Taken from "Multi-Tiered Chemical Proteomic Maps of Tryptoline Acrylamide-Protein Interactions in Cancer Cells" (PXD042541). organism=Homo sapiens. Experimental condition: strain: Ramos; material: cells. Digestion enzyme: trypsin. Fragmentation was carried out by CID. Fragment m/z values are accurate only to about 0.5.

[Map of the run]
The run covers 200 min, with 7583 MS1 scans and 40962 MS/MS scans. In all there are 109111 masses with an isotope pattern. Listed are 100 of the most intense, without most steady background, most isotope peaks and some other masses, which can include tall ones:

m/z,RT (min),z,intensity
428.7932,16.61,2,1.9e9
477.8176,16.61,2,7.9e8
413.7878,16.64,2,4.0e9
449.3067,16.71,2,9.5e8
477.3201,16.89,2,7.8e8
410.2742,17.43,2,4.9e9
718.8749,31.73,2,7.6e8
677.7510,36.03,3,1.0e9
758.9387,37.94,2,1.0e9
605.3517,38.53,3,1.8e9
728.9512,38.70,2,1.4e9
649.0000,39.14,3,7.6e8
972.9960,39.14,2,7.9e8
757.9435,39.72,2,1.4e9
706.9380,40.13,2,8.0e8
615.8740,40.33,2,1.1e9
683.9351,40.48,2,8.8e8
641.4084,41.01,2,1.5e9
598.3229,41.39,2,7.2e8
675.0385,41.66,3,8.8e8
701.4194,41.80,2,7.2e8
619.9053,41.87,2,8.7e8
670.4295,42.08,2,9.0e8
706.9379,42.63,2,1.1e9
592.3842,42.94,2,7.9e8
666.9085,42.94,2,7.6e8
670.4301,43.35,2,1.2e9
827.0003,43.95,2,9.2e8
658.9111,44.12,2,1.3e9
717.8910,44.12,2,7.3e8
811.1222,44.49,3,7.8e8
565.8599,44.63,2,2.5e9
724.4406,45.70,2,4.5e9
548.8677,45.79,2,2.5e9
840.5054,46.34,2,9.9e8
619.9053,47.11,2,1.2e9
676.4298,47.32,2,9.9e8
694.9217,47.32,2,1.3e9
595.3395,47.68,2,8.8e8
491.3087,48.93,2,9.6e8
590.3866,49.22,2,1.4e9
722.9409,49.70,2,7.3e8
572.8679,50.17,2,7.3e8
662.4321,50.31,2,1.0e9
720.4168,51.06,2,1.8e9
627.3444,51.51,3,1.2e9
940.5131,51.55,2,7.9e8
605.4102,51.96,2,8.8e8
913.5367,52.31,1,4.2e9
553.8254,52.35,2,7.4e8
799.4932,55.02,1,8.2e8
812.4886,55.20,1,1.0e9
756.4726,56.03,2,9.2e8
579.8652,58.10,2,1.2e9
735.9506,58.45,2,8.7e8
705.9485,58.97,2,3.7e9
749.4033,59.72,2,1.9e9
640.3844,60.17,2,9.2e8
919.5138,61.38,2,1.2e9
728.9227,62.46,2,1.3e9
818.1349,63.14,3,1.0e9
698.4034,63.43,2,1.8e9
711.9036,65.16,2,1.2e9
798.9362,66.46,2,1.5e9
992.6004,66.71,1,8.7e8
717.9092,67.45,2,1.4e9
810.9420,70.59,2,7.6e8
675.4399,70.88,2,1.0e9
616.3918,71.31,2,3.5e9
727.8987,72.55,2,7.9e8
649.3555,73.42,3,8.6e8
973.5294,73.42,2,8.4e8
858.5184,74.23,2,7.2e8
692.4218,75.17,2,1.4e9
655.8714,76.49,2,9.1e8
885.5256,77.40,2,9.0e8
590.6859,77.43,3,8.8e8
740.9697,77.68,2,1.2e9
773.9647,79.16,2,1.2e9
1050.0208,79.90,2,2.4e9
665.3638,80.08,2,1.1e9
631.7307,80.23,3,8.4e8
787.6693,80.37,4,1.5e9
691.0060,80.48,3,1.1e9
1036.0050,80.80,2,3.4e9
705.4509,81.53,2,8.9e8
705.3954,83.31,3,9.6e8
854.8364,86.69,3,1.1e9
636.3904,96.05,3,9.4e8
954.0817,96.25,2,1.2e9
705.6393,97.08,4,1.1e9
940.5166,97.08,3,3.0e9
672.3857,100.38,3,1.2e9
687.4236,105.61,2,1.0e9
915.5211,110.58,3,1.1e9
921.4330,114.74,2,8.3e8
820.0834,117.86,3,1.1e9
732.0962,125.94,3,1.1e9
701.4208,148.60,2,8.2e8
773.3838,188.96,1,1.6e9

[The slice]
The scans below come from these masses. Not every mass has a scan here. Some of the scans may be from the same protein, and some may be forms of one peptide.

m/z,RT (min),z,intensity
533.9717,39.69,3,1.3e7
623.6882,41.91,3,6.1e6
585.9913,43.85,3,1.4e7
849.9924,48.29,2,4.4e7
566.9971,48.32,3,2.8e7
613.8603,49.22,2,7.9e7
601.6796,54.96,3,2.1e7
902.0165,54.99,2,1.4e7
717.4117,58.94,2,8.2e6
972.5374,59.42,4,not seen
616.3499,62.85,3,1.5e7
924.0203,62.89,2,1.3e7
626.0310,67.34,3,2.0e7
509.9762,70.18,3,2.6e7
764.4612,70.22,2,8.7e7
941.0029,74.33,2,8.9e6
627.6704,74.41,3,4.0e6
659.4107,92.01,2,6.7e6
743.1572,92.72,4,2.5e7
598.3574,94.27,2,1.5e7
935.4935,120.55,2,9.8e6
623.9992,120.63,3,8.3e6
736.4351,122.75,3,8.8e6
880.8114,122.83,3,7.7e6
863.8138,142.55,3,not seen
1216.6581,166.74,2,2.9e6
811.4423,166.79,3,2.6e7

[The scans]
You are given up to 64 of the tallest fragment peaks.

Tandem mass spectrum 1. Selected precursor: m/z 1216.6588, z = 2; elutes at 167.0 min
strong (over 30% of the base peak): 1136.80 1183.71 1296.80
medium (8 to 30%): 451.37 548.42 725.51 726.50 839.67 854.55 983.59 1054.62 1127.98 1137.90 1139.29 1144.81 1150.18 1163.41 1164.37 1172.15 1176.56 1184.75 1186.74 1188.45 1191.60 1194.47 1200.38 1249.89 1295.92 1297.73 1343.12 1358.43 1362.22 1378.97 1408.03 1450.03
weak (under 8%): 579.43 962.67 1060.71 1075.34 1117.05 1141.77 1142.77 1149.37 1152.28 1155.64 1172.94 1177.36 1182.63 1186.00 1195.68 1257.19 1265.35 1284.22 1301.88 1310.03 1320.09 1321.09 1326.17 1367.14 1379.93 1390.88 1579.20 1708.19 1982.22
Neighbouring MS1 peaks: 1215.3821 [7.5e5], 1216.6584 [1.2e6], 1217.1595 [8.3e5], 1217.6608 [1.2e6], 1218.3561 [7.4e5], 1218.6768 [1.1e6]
Proposed peptide: (+304.21)-SFWEEAELPAELFQK(+304.21)
Posterior probability: 99%
Next best: none
From: DNA replication ATP-dependent helicase/nuclease DNA2 (DNA2, P51530)
Peak annotations: 451.37 -> y1 | 579.43 -> y2 | 726.50 -> y3 | 839.67 -> y4 | 1136.80 -> y7 | 1249.89 -> y8 | 1378.97 -> y9 | 1450.03 -> y10 | 725.51 -> b3 | 854.55 -> b4 | 983.59 -> b5 | 1054.62 -> b6 | 1183.71 -> b7 | 1296.80 -> b8 | 1982.22 -> b14 | 1155.64 -> a7 | 1137.90 -> y7 13C | 1184.75 -> b7 13C | 1297.73 -> b8 13C | 1379.93 -> y9 13C

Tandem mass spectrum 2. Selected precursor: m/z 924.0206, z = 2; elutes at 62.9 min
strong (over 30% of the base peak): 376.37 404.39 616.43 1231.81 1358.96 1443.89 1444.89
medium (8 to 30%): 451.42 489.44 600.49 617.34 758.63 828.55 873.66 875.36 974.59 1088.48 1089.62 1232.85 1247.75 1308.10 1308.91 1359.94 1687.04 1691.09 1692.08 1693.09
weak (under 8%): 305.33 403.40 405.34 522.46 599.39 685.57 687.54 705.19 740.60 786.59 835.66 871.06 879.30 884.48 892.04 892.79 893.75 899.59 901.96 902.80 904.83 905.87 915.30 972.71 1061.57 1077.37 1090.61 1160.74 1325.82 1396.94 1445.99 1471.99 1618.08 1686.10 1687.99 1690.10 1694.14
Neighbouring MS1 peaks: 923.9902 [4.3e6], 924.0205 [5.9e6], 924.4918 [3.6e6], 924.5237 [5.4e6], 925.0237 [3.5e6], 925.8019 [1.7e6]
Proposed peptide: (+304.21)-ALPC(+57.02)EVSTYAK(+304.21)
Posterior probability: 99%
Next best: none
From: Diacylglycerol kinase alpha (DGKA, P23743)
Peak annotations: 451.42 -> y1 | 522.46 -> y2 | 685.57 -> y3 | 786.59 -> y4 | 873.66 -> y5 | 972.71 -> y6 | 1358.96 -> y9 | 1471.99 -> y10 | 376.37 -> b1 | 489.44 -> b2 | 974.59 -> b6 | 1061.57 -> b7 | 1325.82 -> b9 | 1396.94 -> b10 | 915.30 -> p-H2O²⁺ | 1359.94 -> y9 13C

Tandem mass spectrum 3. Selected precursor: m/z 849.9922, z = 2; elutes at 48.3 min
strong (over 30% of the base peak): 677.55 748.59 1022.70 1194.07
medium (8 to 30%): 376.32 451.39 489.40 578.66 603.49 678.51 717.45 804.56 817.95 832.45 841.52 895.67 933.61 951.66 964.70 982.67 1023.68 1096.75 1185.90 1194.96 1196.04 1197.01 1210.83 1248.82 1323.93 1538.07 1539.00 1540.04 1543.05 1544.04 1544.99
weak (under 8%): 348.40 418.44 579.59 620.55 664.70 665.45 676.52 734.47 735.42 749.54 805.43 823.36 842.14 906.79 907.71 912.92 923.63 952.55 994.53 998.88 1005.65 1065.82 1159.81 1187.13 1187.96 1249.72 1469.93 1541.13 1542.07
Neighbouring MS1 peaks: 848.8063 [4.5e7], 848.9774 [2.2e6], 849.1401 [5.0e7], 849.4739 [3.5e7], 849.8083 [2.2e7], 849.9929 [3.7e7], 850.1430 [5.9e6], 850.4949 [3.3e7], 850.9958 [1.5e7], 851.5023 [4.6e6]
Proposed peptide: (+304.21)-AINNSFAPEK(+304.21)
Posterior probability: 99%
Next best: none
From: DNA replication ATP-dependent helicase/nuclease DNA2 (DNA2, P51530)
Peak annotations: 451.39 -> y1 | 677.55 -> y3 | 748.59 -> y4 | 895.67 -> y5 | 982.67 -> y6 | 1096.75 -> y7 | 1210.83 -> y8 | 1323.93 -> y9 | 376.32 -> b1 | 489.40 -> b2 | 603.49 -> b3 | 717.45 -> b4 | 804.56 -> b5 | 951.66 -> b6 | 1022.70 -> b7 | 1248.82 -> b9 | 964.70 -> y6-H2O | 933.61 -> b6-H2O | 1005.65 -> b7-NH3 | 348.40 -> a1 | 923.63 -> a6 | 678.51 -> y3 13C | 749.54 -> y4 13C | 805.43 -> b5 13C | 952.55 -> b6 13C | 1023.68 -> b7 13C | 1249.72 -> b9 13C

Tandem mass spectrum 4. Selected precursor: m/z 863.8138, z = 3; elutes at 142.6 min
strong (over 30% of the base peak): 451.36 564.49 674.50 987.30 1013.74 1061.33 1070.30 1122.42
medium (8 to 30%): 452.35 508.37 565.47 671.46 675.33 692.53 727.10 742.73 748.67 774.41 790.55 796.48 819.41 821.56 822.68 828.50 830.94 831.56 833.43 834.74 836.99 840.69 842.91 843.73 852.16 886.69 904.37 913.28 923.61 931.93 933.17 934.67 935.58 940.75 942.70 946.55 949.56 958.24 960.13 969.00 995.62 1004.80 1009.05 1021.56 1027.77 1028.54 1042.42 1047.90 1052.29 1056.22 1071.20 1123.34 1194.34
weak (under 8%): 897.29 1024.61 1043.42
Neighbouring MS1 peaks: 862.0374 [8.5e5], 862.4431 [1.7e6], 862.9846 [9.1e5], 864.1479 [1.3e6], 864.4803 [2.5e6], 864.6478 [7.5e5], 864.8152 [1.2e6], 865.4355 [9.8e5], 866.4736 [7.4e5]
Proposed peptide: TTGSPENEILTVHYLLEQIK(+304.21)
Posterior probability: 99%
Next best: none
From: Endoplasmic reticulum metallopeptidase 1 (ERMP1, Q7Z2K6)
Peak annotations: 451.36 -> y1 | 564.49 -> y2 | 692.53 -> y3 | 821.56 -> y4 | 934.67 -> y5 | 1009.05 -> y14²⁺ | 1122.42 -> y16²⁺ | 1194.34 -> y18²⁺ | 828.50 -> b15²⁺ | 949.56 -> b17²⁺ | 1013.74 -> b18²⁺ | 1070.30 -> b19²⁺ | 1024.61 -> b10-H2O | 1061.33 -> b19-H2O²⁺ | 674.50 -> y3-H2O or y8²⁺ | 452.35 -> y1 13C | 565.47 -> y2 13C | 935.58 -> y5 13C

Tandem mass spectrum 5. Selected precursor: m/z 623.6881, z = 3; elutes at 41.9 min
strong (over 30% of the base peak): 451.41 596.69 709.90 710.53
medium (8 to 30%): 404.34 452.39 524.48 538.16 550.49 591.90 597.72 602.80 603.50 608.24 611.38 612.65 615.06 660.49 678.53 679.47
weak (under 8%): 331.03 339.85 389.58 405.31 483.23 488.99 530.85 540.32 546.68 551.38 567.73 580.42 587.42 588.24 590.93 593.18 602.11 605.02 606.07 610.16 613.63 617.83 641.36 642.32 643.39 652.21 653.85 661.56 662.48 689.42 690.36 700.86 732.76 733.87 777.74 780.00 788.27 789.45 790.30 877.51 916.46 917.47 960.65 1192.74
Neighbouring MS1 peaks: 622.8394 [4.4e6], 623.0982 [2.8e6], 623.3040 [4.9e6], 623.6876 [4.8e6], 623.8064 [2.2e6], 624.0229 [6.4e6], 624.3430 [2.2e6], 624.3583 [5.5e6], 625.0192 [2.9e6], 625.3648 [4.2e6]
Proposed peptide: (+304.21)-VPC(+57.02)TDSQVQVK(+304.21)
Posterior probability: 99%
Next best: none
From: ZZ-type zinc finger-containing protein 3 (ZZZ3, Q8IYH5)
Peak annotations: 451.41 -> y1 | 550.49 -> y2 | 678.53 -> y3 | 339.85 -> y3²⁺ | 777.74 -> y4 | 605.02 -> y8²⁺ | 404.34 -> b1 | 877.51 -> b5 | 596.69 -> b8²⁺ | 709.90 -> b10²⁺ | 660.49 -> b9²⁺ or y3-H2O | 405.31 -> b1 13C | 452.39 -> y1 13C | 551.38 -> y2 13C | 679.47 -> y3 13C

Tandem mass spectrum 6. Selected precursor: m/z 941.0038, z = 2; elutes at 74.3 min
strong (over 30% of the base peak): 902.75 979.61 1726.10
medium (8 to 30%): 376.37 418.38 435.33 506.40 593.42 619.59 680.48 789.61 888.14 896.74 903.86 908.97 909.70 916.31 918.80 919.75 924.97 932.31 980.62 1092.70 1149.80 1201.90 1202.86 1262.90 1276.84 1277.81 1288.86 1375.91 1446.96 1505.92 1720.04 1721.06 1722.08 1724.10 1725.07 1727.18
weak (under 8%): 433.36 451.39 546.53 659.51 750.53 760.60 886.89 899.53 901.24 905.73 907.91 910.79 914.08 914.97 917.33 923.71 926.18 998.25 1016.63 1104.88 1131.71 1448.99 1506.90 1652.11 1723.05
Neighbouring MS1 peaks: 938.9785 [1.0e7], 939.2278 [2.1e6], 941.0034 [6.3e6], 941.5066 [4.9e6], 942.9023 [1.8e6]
Proposed peptide: (+304.21)-AGC(+57.02)SPSDIGIIAPYR
Posterior probability: 99%
Next best: none
From: DNA replication ATP-dependent helicase/nuclease DNA2 (DNA2, P51530)
Peak annotations: 435.33 -> y3 | 506.40 -> y4 | 619.59 -> y5 | 789.61 -> y7 | 902.75 -> y8 | 1104.88 -> y10 | 1201.90 -> y11 | 1288.86 -> y12 | 1448.99 -> y13 | 1505.92 -> y14 | 376.37 -> b1 | 433.36 -> b2 | 593.42 -> b3 | 680.48 -> b4 | 979.61 -> b7 | 1092.70 -> b8 | 1149.80 -> b9 | 1262.90 -> b10 | 1375.91 -> b11 | 1446.96 -> b12 | 418.38 -> y3-NH3 | 760.60 -> b5-NH3 | 1131.71 -> b9-H2O | 932.31 -> p-H2O²⁺ | 903.86 -> y8 13C | 980.62 -> b7 13C | 1202.86 -> y11 13C | 1506.90 -> y14 13C

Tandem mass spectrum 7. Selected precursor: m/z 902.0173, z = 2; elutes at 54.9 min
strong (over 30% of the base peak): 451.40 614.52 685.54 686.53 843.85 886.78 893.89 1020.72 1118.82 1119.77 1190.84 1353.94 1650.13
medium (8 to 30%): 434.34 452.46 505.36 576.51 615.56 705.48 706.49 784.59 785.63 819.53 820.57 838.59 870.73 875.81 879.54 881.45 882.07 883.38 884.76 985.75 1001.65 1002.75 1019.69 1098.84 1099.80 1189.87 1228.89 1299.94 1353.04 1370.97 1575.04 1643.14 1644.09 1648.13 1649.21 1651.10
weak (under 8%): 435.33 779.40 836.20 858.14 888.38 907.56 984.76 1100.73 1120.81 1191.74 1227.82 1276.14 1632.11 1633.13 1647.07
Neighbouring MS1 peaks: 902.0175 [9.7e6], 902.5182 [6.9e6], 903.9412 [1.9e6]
Proposed peptide: (+304.21)-EAAENSLVAYK(+304.21)
Posterior probability: 99%
Next best: none
From: 14-3-3 protein epsilon (YWHAE, P62258)
Peak annotations: 451.40 -> y1 | 614.52 -> y2 | 685.54 -> y3 | 784.59 -> y4 | 984.76 -> y6 | 1098.84 -> y7 | 1227.82 -> y8 | 434.34 -> b1 | 505.36 -> b2 | 576.51 -> b3 | 705.48 -> b4 | 819.53 -> b5 | 1019.69 -> b7 | 1118.82 -> b8 | 1189.87 -> b9 | 1001.65 -> b7-H2O | 435.33 -> b1 13C | 452.46 -> y1 13C | 615.56 -> y2 13C

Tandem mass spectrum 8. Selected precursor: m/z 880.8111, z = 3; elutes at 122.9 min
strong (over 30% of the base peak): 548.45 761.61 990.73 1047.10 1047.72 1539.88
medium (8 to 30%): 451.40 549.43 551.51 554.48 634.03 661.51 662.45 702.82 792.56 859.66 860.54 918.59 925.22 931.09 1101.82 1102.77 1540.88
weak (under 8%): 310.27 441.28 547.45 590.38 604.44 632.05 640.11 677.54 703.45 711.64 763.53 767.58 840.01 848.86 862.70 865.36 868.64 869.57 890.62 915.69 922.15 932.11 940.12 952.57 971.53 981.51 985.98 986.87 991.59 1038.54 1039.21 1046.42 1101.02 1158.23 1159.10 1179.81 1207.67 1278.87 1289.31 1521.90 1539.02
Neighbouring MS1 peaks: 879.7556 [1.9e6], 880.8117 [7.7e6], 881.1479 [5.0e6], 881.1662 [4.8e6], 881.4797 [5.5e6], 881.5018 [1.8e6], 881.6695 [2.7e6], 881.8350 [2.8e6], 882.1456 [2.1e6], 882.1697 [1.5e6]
Proposed peptide: (+304.21)-AVEQQMDC(+57.02)SSVPIVMLPK(+304.21)
Posterior probability: 99%
Next best: none
From: DNA replication ATP-dependent helicase/nuclease DNA2 (DNA2, P51530)
Peak annotations: 451.40 -> y1 | 548.45 -> y2 | 661.51 -> y3 | 792.56 -> y4 | 1101.82 -> y7 | 551.51 -> y7²⁺ | 604.44 -> b3 | 991.59 -> b6 | 634.03 -> b8²⁺ | 677.54 -> b9²⁺ | 1539.88 -> b11 | 925.22 -> b14²⁺ | 990.73 -> b15²⁺ | 1047.10 -> b16²⁺ | 761.61 -> b11-H2O²⁺ | 981.51 -> b15-H2O²⁺ | 549.43 -> y2 13C | 1102.77 -> y7 13C | 1540.88 -> b11 13C

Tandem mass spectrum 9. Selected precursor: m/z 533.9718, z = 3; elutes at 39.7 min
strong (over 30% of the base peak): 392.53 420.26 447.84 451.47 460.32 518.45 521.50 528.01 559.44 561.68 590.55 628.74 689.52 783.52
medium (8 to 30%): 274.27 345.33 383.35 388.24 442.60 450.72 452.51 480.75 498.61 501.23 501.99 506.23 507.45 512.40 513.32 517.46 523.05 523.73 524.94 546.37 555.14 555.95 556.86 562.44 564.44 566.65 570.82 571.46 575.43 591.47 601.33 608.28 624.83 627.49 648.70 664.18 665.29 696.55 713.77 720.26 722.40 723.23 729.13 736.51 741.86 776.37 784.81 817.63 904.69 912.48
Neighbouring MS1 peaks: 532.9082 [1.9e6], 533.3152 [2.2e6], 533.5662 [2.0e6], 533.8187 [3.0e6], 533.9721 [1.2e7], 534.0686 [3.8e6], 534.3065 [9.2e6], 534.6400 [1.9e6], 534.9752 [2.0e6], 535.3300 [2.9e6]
Proposed peptide: (+304.21)-DIGVQSHVWVR
Posterior probability: 99%
Next best: none
From: Diacylglycerol kinase alpha (DGKA, P23743)
Peak annotations: 274.27 -> y2 | 460.32 -> y3 | 559.44 -> y4 | 696.55 -> y5 | 783.52 -> y6 | 392.53 -> y6²⁺ | 420.26 -> b1 | 590.55 -> b3 | 689.52 -> b4 | 817.63 -> b5 | 904.69 -> b6 | 521.50 -> b7²⁺ | 570.82 -> b8²⁺ | 664.18 -> b9²⁺ | 713.77 -> b10²⁺ | 528.01 -> p-H2O³⁺ | 591.47 -> b3 13C

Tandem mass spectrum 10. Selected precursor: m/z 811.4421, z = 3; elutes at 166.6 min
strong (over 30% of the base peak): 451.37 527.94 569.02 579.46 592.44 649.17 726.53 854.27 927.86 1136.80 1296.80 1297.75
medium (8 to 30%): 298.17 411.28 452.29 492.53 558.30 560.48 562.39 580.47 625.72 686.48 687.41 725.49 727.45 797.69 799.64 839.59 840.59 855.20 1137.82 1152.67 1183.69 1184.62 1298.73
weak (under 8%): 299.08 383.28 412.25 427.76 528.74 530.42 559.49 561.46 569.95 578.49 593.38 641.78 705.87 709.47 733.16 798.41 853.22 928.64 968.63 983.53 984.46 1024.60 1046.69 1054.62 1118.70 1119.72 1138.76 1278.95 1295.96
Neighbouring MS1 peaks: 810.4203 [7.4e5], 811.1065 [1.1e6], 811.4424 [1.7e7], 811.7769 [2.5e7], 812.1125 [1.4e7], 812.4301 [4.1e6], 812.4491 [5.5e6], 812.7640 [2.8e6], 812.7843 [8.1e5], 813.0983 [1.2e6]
The same neutral mass as scan 1, at another charge and at about the same time. Recurring here: that scan's b6, b7, b8, y1, y2, y3, y4 and y7.
Proposed peptide: (+304.21)-SFWEEAELPAELFQK(+304.21)
Posterior probability: 99%
Next best: none
From: DNA replication ATP-dependent helicase/nuclease DNA2 (DNA2, P51530)
Peak annotations: 451.37 -> y1 | 579.46 -> y2 | 726.53 -> y3 | 839.59 -> y4 | 968.63 -> y5 | 1136.80 -> y7 | 569.02 -> y7²⁺ | 625.72 -> y8²⁺ | 983.53 -> b5 | 492.53 -> b5²⁺ | 1054.62 -> b6 | 527.94 -> b6²⁺ | 1183.69 -> b7 | 592.44 -> b7²⁺ | 1296.80 -> b8 | 649.17 -> b8²⁺ | 733.16 -> b10²⁺ | 797.69 -> b11²⁺ | 854.27 -> b12²⁺ | 927.86 -> b13²⁺ | 562.39 -> y2-NH3 | 709.47 -> y3-NH3 | 1118.70 -> y7-H2O | 725.49 -> b3 or y10²⁺ | 452.29 -> y1 13C | 580.47 -> y2 13C | 727.45 -> y3 13C | 840.59 -> y4 13C | 1137.82 -> y7 13C | 1184.62 -> b7 13C | 1297.75 -> b8 13C

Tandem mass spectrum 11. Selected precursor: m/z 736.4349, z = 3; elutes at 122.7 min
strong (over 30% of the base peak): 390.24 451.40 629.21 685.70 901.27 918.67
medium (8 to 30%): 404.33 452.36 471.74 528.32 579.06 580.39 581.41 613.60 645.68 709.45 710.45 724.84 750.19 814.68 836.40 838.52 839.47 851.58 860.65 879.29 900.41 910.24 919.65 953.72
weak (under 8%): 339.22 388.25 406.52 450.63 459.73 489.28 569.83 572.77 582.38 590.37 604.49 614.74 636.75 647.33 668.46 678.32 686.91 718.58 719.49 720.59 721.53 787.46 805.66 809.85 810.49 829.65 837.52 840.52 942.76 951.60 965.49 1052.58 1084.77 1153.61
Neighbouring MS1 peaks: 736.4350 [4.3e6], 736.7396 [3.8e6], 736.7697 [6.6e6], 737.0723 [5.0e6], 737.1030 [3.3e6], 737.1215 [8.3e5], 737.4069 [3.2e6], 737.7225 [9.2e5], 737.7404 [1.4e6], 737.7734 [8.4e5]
Proposed peptide: (+304.21)-TQLASLPQIIEEEK(+304.21)
Posterior probability: 99%
Next best: none
From: DNA replication ATP-dependent helicase/nuclease DNA2 (DNA2, P51530)
Peak annotations: 451.40 -> y1 | 580.39 -> y2 | 709.45 -> y3 | 838.52 -> y4 | 951.60 -> y5 | 645.68 -> y8²⁺ | 901.27 -> y13²⁺ | 647.33 -> b3 | 718.58 -> b4 | 918.67 -> b6 | 629.21 -> b9²⁺ | 685.70 -> b10²⁺ | 750.19 -> b11²⁺ | 814.68 -> b12²⁺ | 879.29 -> b13²⁺ | 787.46 -> b5-H2O | 452.36 -> y1 13C | 919.65 -> b6 13C

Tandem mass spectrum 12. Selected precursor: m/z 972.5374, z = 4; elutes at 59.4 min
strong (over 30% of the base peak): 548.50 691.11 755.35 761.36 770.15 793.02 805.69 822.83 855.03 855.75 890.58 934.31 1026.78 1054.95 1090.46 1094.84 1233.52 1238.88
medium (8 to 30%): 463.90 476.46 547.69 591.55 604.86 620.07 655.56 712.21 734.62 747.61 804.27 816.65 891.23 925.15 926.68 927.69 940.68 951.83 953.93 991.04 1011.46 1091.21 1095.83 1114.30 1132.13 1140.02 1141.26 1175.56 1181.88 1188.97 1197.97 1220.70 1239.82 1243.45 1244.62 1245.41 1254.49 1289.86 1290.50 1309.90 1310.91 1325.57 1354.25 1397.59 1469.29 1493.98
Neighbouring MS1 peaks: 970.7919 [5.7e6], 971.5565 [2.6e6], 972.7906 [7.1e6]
Proposed peptide: (+304.21)-K(+304.21)VDEGAGDSAAVASGGAQTLALAGSPAPSGHPK(+304.21)
Posterior probability: 99%
Next best: none
From: Opioid growth factor receptor (OGFR, Q9NZT2)
Peak annotations: 548.50 -> y2 | 926.68 -> y6 | 463.90 -> y6²⁺ | 1094.84 -> y8 | 1181.88 -> y9 | 591.55 -> y9²⁺ | 1238.88 -> y10 | 620.07 -> y10²⁺ | 1309.90 -> y11 | 712.21 -> y12²⁺ | 1493.98 -> y13 | 747.61 -> y13²⁺ | 804.27 -> y14²⁺ | 1011.46 -> y19²⁺ | 1054.95 -> y20²⁺ | 1090.46 -> y21²⁺ | 1140.02 -> y22²⁺ | 1175.56 -> y23²⁺ | 1254.49 -> y25²⁺ | 951.83 -> b3 | 476.46 -> b3²⁺ | 691.11 -> b8²⁺ | 734.62 -> b9²⁺ | 770.15 -> b10²⁺ | 805.69 -> b11²⁺ | 890.58 -> b13²⁺ | 934.31 -> b14²⁺ | 991.04 -> b16²⁺ | 1026.78 -> b17²⁺ | 1197.97 -> b20²⁺ | 1233.52 -> b21²⁺ | 1289.86 -> b22²⁺ | 1325.57 -> b23²⁺ | 1397.59 -> b25²⁺ | 1188.97 -> b20-H2O²⁺ | 655.56 -> y11²⁺ or y18³⁺ | 927.69 -> y6 13C | 1095.83 -> y8 13C | 1239.82 -> y10 13C | 1310.91 -> y11 13C

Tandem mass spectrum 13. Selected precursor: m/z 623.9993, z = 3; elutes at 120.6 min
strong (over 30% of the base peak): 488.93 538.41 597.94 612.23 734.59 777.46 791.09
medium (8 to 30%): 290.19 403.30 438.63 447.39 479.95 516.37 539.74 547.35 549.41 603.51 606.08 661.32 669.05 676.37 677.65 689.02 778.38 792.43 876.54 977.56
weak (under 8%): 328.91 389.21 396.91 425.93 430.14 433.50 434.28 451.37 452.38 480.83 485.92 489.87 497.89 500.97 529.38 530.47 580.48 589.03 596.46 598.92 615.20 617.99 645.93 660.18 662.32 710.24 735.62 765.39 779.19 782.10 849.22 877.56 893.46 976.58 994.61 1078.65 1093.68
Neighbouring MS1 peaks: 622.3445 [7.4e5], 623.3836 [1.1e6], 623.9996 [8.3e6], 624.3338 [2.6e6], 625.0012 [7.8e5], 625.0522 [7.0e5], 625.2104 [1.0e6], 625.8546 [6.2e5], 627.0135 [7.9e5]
Proposed peptide: (+304.21)-EINMTTVTC(+57.02)LLDR
Posterior probability: 99%
Next best: none
From: DNA replication ATP-dependent helicase/nuclease DNA2 (DNA2, P51530)
Peak annotations: 290.19 -> y2 | 403.30 -> y3 | 516.37 -> y4 | 676.37 -> y5 | 777.46 -> y6 | 389.21 -> y6²⁺ | 876.54 -> y7 | 438.63 -> y7²⁺ | 977.56 -> y8 | 1078.65 -> y9 | 539.74 -> y9²⁺ | 661.32 -> b3 | 792.43 -> b4 | 893.46 -> b5 | 447.39 -> b5²⁺ | 994.61 -> b6 | 497.89 -> b6²⁺ | 1093.68 -> b7 | 597.94 -> b8²⁺ | 734.59 -> b10²⁺ | 791.09 -> b11²⁺ | 529.38 -> b2-H2O | 976.58 -> b6-H2O | 488.93 -> b6-H2O²⁺ | 538.41 -> b7-H2O²⁺ | 669.05 -> b9-H2O²⁺ | 547.35 -> b2 or b7²⁺ | 778.38 -> y6 13C | 877.56 -> y7 13C

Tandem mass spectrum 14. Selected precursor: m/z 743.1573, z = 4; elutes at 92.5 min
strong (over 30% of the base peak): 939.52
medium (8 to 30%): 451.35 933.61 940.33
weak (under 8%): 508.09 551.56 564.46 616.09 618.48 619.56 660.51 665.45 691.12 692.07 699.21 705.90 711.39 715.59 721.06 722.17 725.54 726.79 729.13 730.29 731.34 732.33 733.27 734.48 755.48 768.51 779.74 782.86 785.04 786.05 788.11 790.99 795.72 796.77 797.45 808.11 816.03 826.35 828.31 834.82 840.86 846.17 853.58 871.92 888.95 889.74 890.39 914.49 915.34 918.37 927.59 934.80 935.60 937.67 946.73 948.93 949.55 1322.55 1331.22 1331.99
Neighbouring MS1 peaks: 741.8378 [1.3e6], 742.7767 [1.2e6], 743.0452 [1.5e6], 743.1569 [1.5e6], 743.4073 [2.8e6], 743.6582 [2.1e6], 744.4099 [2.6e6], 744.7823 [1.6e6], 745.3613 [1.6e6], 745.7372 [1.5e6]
Proposed peptide: (+304.21)-LAEQAERYDEMVESMK(+304.21)K(+304.21)
Posterior probability: 90%
Next best: none
From: 14-3-3 protein epsilon (YWHAE, P62258)
Peak annotations: 451.35 -> y1 | 618.48 -> b3

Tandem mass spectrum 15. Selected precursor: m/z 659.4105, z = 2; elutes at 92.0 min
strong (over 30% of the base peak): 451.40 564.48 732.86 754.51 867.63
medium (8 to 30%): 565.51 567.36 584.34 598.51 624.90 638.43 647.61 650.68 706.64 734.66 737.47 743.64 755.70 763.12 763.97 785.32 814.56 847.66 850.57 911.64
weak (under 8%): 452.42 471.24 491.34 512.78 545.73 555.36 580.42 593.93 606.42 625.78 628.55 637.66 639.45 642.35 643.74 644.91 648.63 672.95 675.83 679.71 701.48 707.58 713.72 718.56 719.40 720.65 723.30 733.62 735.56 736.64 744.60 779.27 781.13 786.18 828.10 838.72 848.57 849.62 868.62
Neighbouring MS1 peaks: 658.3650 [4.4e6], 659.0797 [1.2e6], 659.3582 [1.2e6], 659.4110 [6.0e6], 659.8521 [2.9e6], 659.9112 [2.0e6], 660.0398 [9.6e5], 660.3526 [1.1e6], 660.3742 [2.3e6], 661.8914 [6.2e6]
Proposed peptide: AGDNILAVLK(+304.21)
Posterior probability: 50%
Next best: none
From: Endoplasmic reticulum metallopeptidase 1 (ERMP1, Q7Z2K6), if the peptide is right
Peak annotations: 451.40 -> y1 | 564.48 -> y2 | 734.66 -> y4 | 847.66 -> y5 | 471.24 -> b5 | 584.34 -> b6 | 754.51 -> b8 | 867.63 -> b9 | 567.36 -> b6-NH3 | 638.43 -> b7-NH3 | 737.47 -> b8-NH3 | 849.62 -> b9-H2O | 850.57 -> b9-NH3 | 650.68 -> p-H2O²⁺ | 452.42 -> y1 13C | 565.51 -> y2 13C | 639.45 -> b7-NH3 13C | 735.56 -> y4 13C | 755.70 -> b8 13C | 848.57 -> y5 13C | 868.62 -> b9 13C

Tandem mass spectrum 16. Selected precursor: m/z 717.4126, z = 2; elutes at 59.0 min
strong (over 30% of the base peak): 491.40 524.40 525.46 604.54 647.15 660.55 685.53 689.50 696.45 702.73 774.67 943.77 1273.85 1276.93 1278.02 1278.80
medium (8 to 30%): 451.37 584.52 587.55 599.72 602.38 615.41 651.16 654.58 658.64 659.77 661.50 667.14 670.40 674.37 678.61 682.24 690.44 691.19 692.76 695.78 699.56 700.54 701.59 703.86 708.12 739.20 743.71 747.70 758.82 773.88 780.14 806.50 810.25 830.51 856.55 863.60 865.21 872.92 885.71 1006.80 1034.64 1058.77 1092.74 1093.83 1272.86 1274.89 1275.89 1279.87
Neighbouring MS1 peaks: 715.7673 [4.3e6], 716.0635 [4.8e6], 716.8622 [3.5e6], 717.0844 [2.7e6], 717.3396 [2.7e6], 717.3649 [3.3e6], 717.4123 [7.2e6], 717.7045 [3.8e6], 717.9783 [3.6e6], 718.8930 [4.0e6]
Proposed peptide: (+304.21)-ADIGLPYPQR
Posterior probability: 98%
Next best: none
From: ZZ-type zinc finger-containing protein 3 (ZZZ3, Q8IYH5)
Peak annotations: 660.55 -> y5 | 830.51 -> y7 | 943.77 -> y8 | 1058.77 -> y9 | 491.40 -> b2 | 604.54 -> b3 | 661.50 -> b4 | 774.67 -> b5 | 1006.80 -> a7

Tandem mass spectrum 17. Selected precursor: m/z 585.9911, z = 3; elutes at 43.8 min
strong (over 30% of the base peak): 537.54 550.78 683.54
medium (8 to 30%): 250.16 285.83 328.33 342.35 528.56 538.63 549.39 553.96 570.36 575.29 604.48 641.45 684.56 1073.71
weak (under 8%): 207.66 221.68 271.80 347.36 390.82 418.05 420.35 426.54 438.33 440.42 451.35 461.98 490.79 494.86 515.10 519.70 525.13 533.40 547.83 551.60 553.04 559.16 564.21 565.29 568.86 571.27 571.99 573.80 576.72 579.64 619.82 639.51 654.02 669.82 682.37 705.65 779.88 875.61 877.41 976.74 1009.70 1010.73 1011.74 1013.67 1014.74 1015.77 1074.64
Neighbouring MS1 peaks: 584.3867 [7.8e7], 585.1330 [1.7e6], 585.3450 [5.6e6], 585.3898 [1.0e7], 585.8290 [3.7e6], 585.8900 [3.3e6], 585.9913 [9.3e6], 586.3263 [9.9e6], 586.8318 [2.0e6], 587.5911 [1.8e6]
Proposed peptide: (+304.21)-HGAIPVTNLMAGDR
Posterior probability: 99%
Next best: none
From: DNA replication ATP-dependent helicase/nuclease DNA2 (DNA2, P51530)
Peak annotations: 347.36 -> y3 | 549.39 -> y5 | 877.41 -> y8 | 1073.71 -> y10 | 537.54 -> y10²⁺ | 250.16 -> b2²⁺ | 570.36 -> b3 | 285.83 -> b3²⁺ | 683.54 -> b4 | 342.35 -> b4²⁺ | 604.48 -> b9²⁺ | 705.65 -> b11²⁺ | 528.56 -> y10-H2O²⁺ | 571.27 -> b3 13C | 684.56 -> b4 13C | 1074.64 -> y10 13C

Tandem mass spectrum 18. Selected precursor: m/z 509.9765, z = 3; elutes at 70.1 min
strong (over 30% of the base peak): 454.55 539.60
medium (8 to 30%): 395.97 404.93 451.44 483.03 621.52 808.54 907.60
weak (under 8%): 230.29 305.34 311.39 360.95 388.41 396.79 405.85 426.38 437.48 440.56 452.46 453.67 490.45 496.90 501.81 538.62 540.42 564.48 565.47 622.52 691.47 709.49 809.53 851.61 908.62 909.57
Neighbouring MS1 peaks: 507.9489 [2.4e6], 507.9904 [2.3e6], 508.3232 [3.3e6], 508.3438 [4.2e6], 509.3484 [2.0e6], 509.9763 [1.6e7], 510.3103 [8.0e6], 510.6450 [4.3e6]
Proposed peptide: (+304.21)-DTVAC(+57.02)ILK(+304.21)
Posterior probability: 90%
Next best: (+304.21)-DMGTVVLGK(+304.21) (prob. 5%)
From: DNA replication ATP-dependent helicase/nuclease DNA2 (DNA2, P51530)
Peak annotations, taking the likeliest candidate: 451.44 -> y1 | 564.48 -> y2 | 454.55 -> y5²⁺ | 691.47 -> b4 | 483.03 -> b6²⁺ | 539.60 -> b7²⁺ | 452.46 -> y1 13C | 565.47 -> y2 13C

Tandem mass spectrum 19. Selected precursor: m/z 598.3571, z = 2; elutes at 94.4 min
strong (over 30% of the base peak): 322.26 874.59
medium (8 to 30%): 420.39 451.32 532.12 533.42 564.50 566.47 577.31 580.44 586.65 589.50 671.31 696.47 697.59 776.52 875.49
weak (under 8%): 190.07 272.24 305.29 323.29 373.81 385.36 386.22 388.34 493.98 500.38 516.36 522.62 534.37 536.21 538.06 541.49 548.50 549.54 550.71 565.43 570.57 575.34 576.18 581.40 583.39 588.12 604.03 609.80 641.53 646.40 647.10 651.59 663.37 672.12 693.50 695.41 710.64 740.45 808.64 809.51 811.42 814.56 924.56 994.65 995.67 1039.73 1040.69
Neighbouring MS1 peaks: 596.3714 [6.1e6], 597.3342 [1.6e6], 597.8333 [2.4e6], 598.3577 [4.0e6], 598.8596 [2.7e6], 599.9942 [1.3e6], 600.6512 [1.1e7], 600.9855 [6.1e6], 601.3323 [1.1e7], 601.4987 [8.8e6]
Proposed peptide: (+304.21)-DLIIDFR
Posterior probability: 85%
Next best: none
From: DNA replication ATP-dependent helicase/nuclease DNA2 (DNA2, P51530)
Peak annotations: 322.26 -> y2 | 663.37 -> y5 | 776.52 -> y6 | 420.39 -> b1 | 533.42 -> b2 | 874.59 -> b5 | 305.29 -> y2-NH3 | 589.50 -> p-H2O²⁺ | 534.37 -> b2 13C | 875.49 -> b5 13C

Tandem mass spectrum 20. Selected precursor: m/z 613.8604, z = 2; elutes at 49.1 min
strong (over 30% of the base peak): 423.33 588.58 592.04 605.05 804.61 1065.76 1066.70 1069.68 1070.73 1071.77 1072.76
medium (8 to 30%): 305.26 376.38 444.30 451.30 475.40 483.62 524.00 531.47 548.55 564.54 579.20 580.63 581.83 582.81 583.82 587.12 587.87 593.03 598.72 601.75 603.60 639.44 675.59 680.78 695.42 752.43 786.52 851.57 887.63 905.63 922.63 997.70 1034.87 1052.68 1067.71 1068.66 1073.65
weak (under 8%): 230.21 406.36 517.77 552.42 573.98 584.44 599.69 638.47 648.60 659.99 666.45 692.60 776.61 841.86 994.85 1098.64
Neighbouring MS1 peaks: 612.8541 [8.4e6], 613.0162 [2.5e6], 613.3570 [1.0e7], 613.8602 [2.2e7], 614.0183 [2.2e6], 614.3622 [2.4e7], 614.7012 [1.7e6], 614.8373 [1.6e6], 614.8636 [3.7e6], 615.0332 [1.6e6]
Proposed peptide: (+304.21)-AVLSETFR
Posterior probability: 99%
Next best: none
From: DNA replication ATP-dependent helicase/nuclease DNA2 (DNA2, P51530)
Peak annotations: 423.33 -> y3 | 552.42 -> y4 | 639.44 -> y5 | 752.43 -> y6 | 851.57 -> y7 | 376.38 -> b1 | 475.40 -> b2 | 588.58 -> b3 | 675.59 -> b4 | 804.61 -> b5 | 905.63 -> b6 | 1052.68 -> b7 | 305.26 -> y2-NH3 | 406.36 -> y3-NH3 | 786.52 -> b5-H2O | 887.63 -> b6-H2O | 776.61 -> a5 | 605.05 -> p-H2O²⁺

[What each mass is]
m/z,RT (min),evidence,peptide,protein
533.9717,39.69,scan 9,(+304.21)-DIGVQSHVWVR,DGKA
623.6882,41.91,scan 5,(+304.21)-VPC(+57.02)TDSQVQVK(+304.21),ZZZ3
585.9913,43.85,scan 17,(+304.21)-HGAIPVTNLMAGDR,DNA2
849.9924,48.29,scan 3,(+304.21)-AINNSFAPEK(+304.21),DNA2
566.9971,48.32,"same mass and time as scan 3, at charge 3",(+304.21)-AINNSFAPEK(+304.21),DNA2
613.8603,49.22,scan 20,(+304.21)-AVLSETFR,DNA2
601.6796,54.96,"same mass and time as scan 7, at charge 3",(+304.21)-EAAENSLVAYK(+304.21),YWHAE
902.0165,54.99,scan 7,(+304.21)-EAAENSLVAYK(+304.21),YWHAE
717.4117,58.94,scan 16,(+304.21)-ADIGLPYPQR,ZZZ3
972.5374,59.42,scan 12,(+304.21)-K(+304.21)VDEGAGDSAAVASGGAQTLALAGSPAPSGHPK(+304.21),OGFR
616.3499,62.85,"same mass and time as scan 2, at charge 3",(+304.21)-ALPC(+57.02)EVSTYAK(+304.21),DGKA
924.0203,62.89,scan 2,(+304.21)-ALPC(+57.02)EVSTYAK(+304.21),DGKA
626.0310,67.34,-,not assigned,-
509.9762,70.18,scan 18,(+304.21)-DTVAC(+57.02)ILK(+304.21),DNA2
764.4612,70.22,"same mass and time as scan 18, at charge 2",(+304.21)-DTVAC(+57.02)ILK(+304.21),DNA2
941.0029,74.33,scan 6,(+304.21)-AGC(+57.02)SPSDIGIIAPYR,DNA2
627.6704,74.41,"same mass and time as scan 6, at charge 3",(+304.21)-AGC(+57.02)SPSDIGIIAPYR,DNA2
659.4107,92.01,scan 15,AGDNILAVLK(+304.21) (uncertain),"ERMP1, if the peptide is right"
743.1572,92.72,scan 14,(+304.21)-LAEQAERYDEMVESMK(+304.21)K(+304.21),YWHAE
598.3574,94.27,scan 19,(+304.21)-DLIIDFR,DNA2
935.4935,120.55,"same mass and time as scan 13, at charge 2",(+304.21)-EINMTTVTC(+57.02)LLDR,DNA2
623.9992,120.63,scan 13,(+304.21)-EINMTTVTC(+57.02)LLDR,DNA2
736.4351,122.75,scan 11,(+304.21)-TQLASLPQIIEEEK(+304.21),DNA2
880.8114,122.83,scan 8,(+304.21)-AVEQQMDC(+57.02)SSVPIVMLPK(+304.21),DNA2
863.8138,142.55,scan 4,TTGSPENEILTVHYLLEQIK(+304.21),ERMP1
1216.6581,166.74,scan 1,(+304.21)-SFWEEAELPAELFQK(+304.21),DNA2
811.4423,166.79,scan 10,(+304.21)-SFWEEAELPAELFQK(+304.21),DNA2

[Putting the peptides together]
- Scans 1, 3, 6, 8, 10, 11, 13, 17, 18, 19 and 20: 10 peptides of DNA replication ATP-dependent helicase/nuclease DNA2 (DNA2, P51530). These scans cover residues 14-28, 140-147, 169-178, 378-391, 408-425, 504-517, 537-549, 593-599, 617-624 and 930-944 of its 1060 residues.
- Scans 2 and 9: 2 peptides of Diacylglycerol kinase alpha (DGKA, P23743). These scans cover residues 250-260 and 264-274 of its 735 residues.
- Scans 5 and 16: 2 peptides of ZZ-type zinc finger-containing protein 3 (ZZZ3, Q8IYH5). These scans cover residues 266-276 and 549-558 of its 903 residues.
- Scans 7 and 14: 2 peptides of 14-3-3 protein epsilon (YWHAE, P62258). These scans cover residues 13-29 and 143-153 of its 255 residues.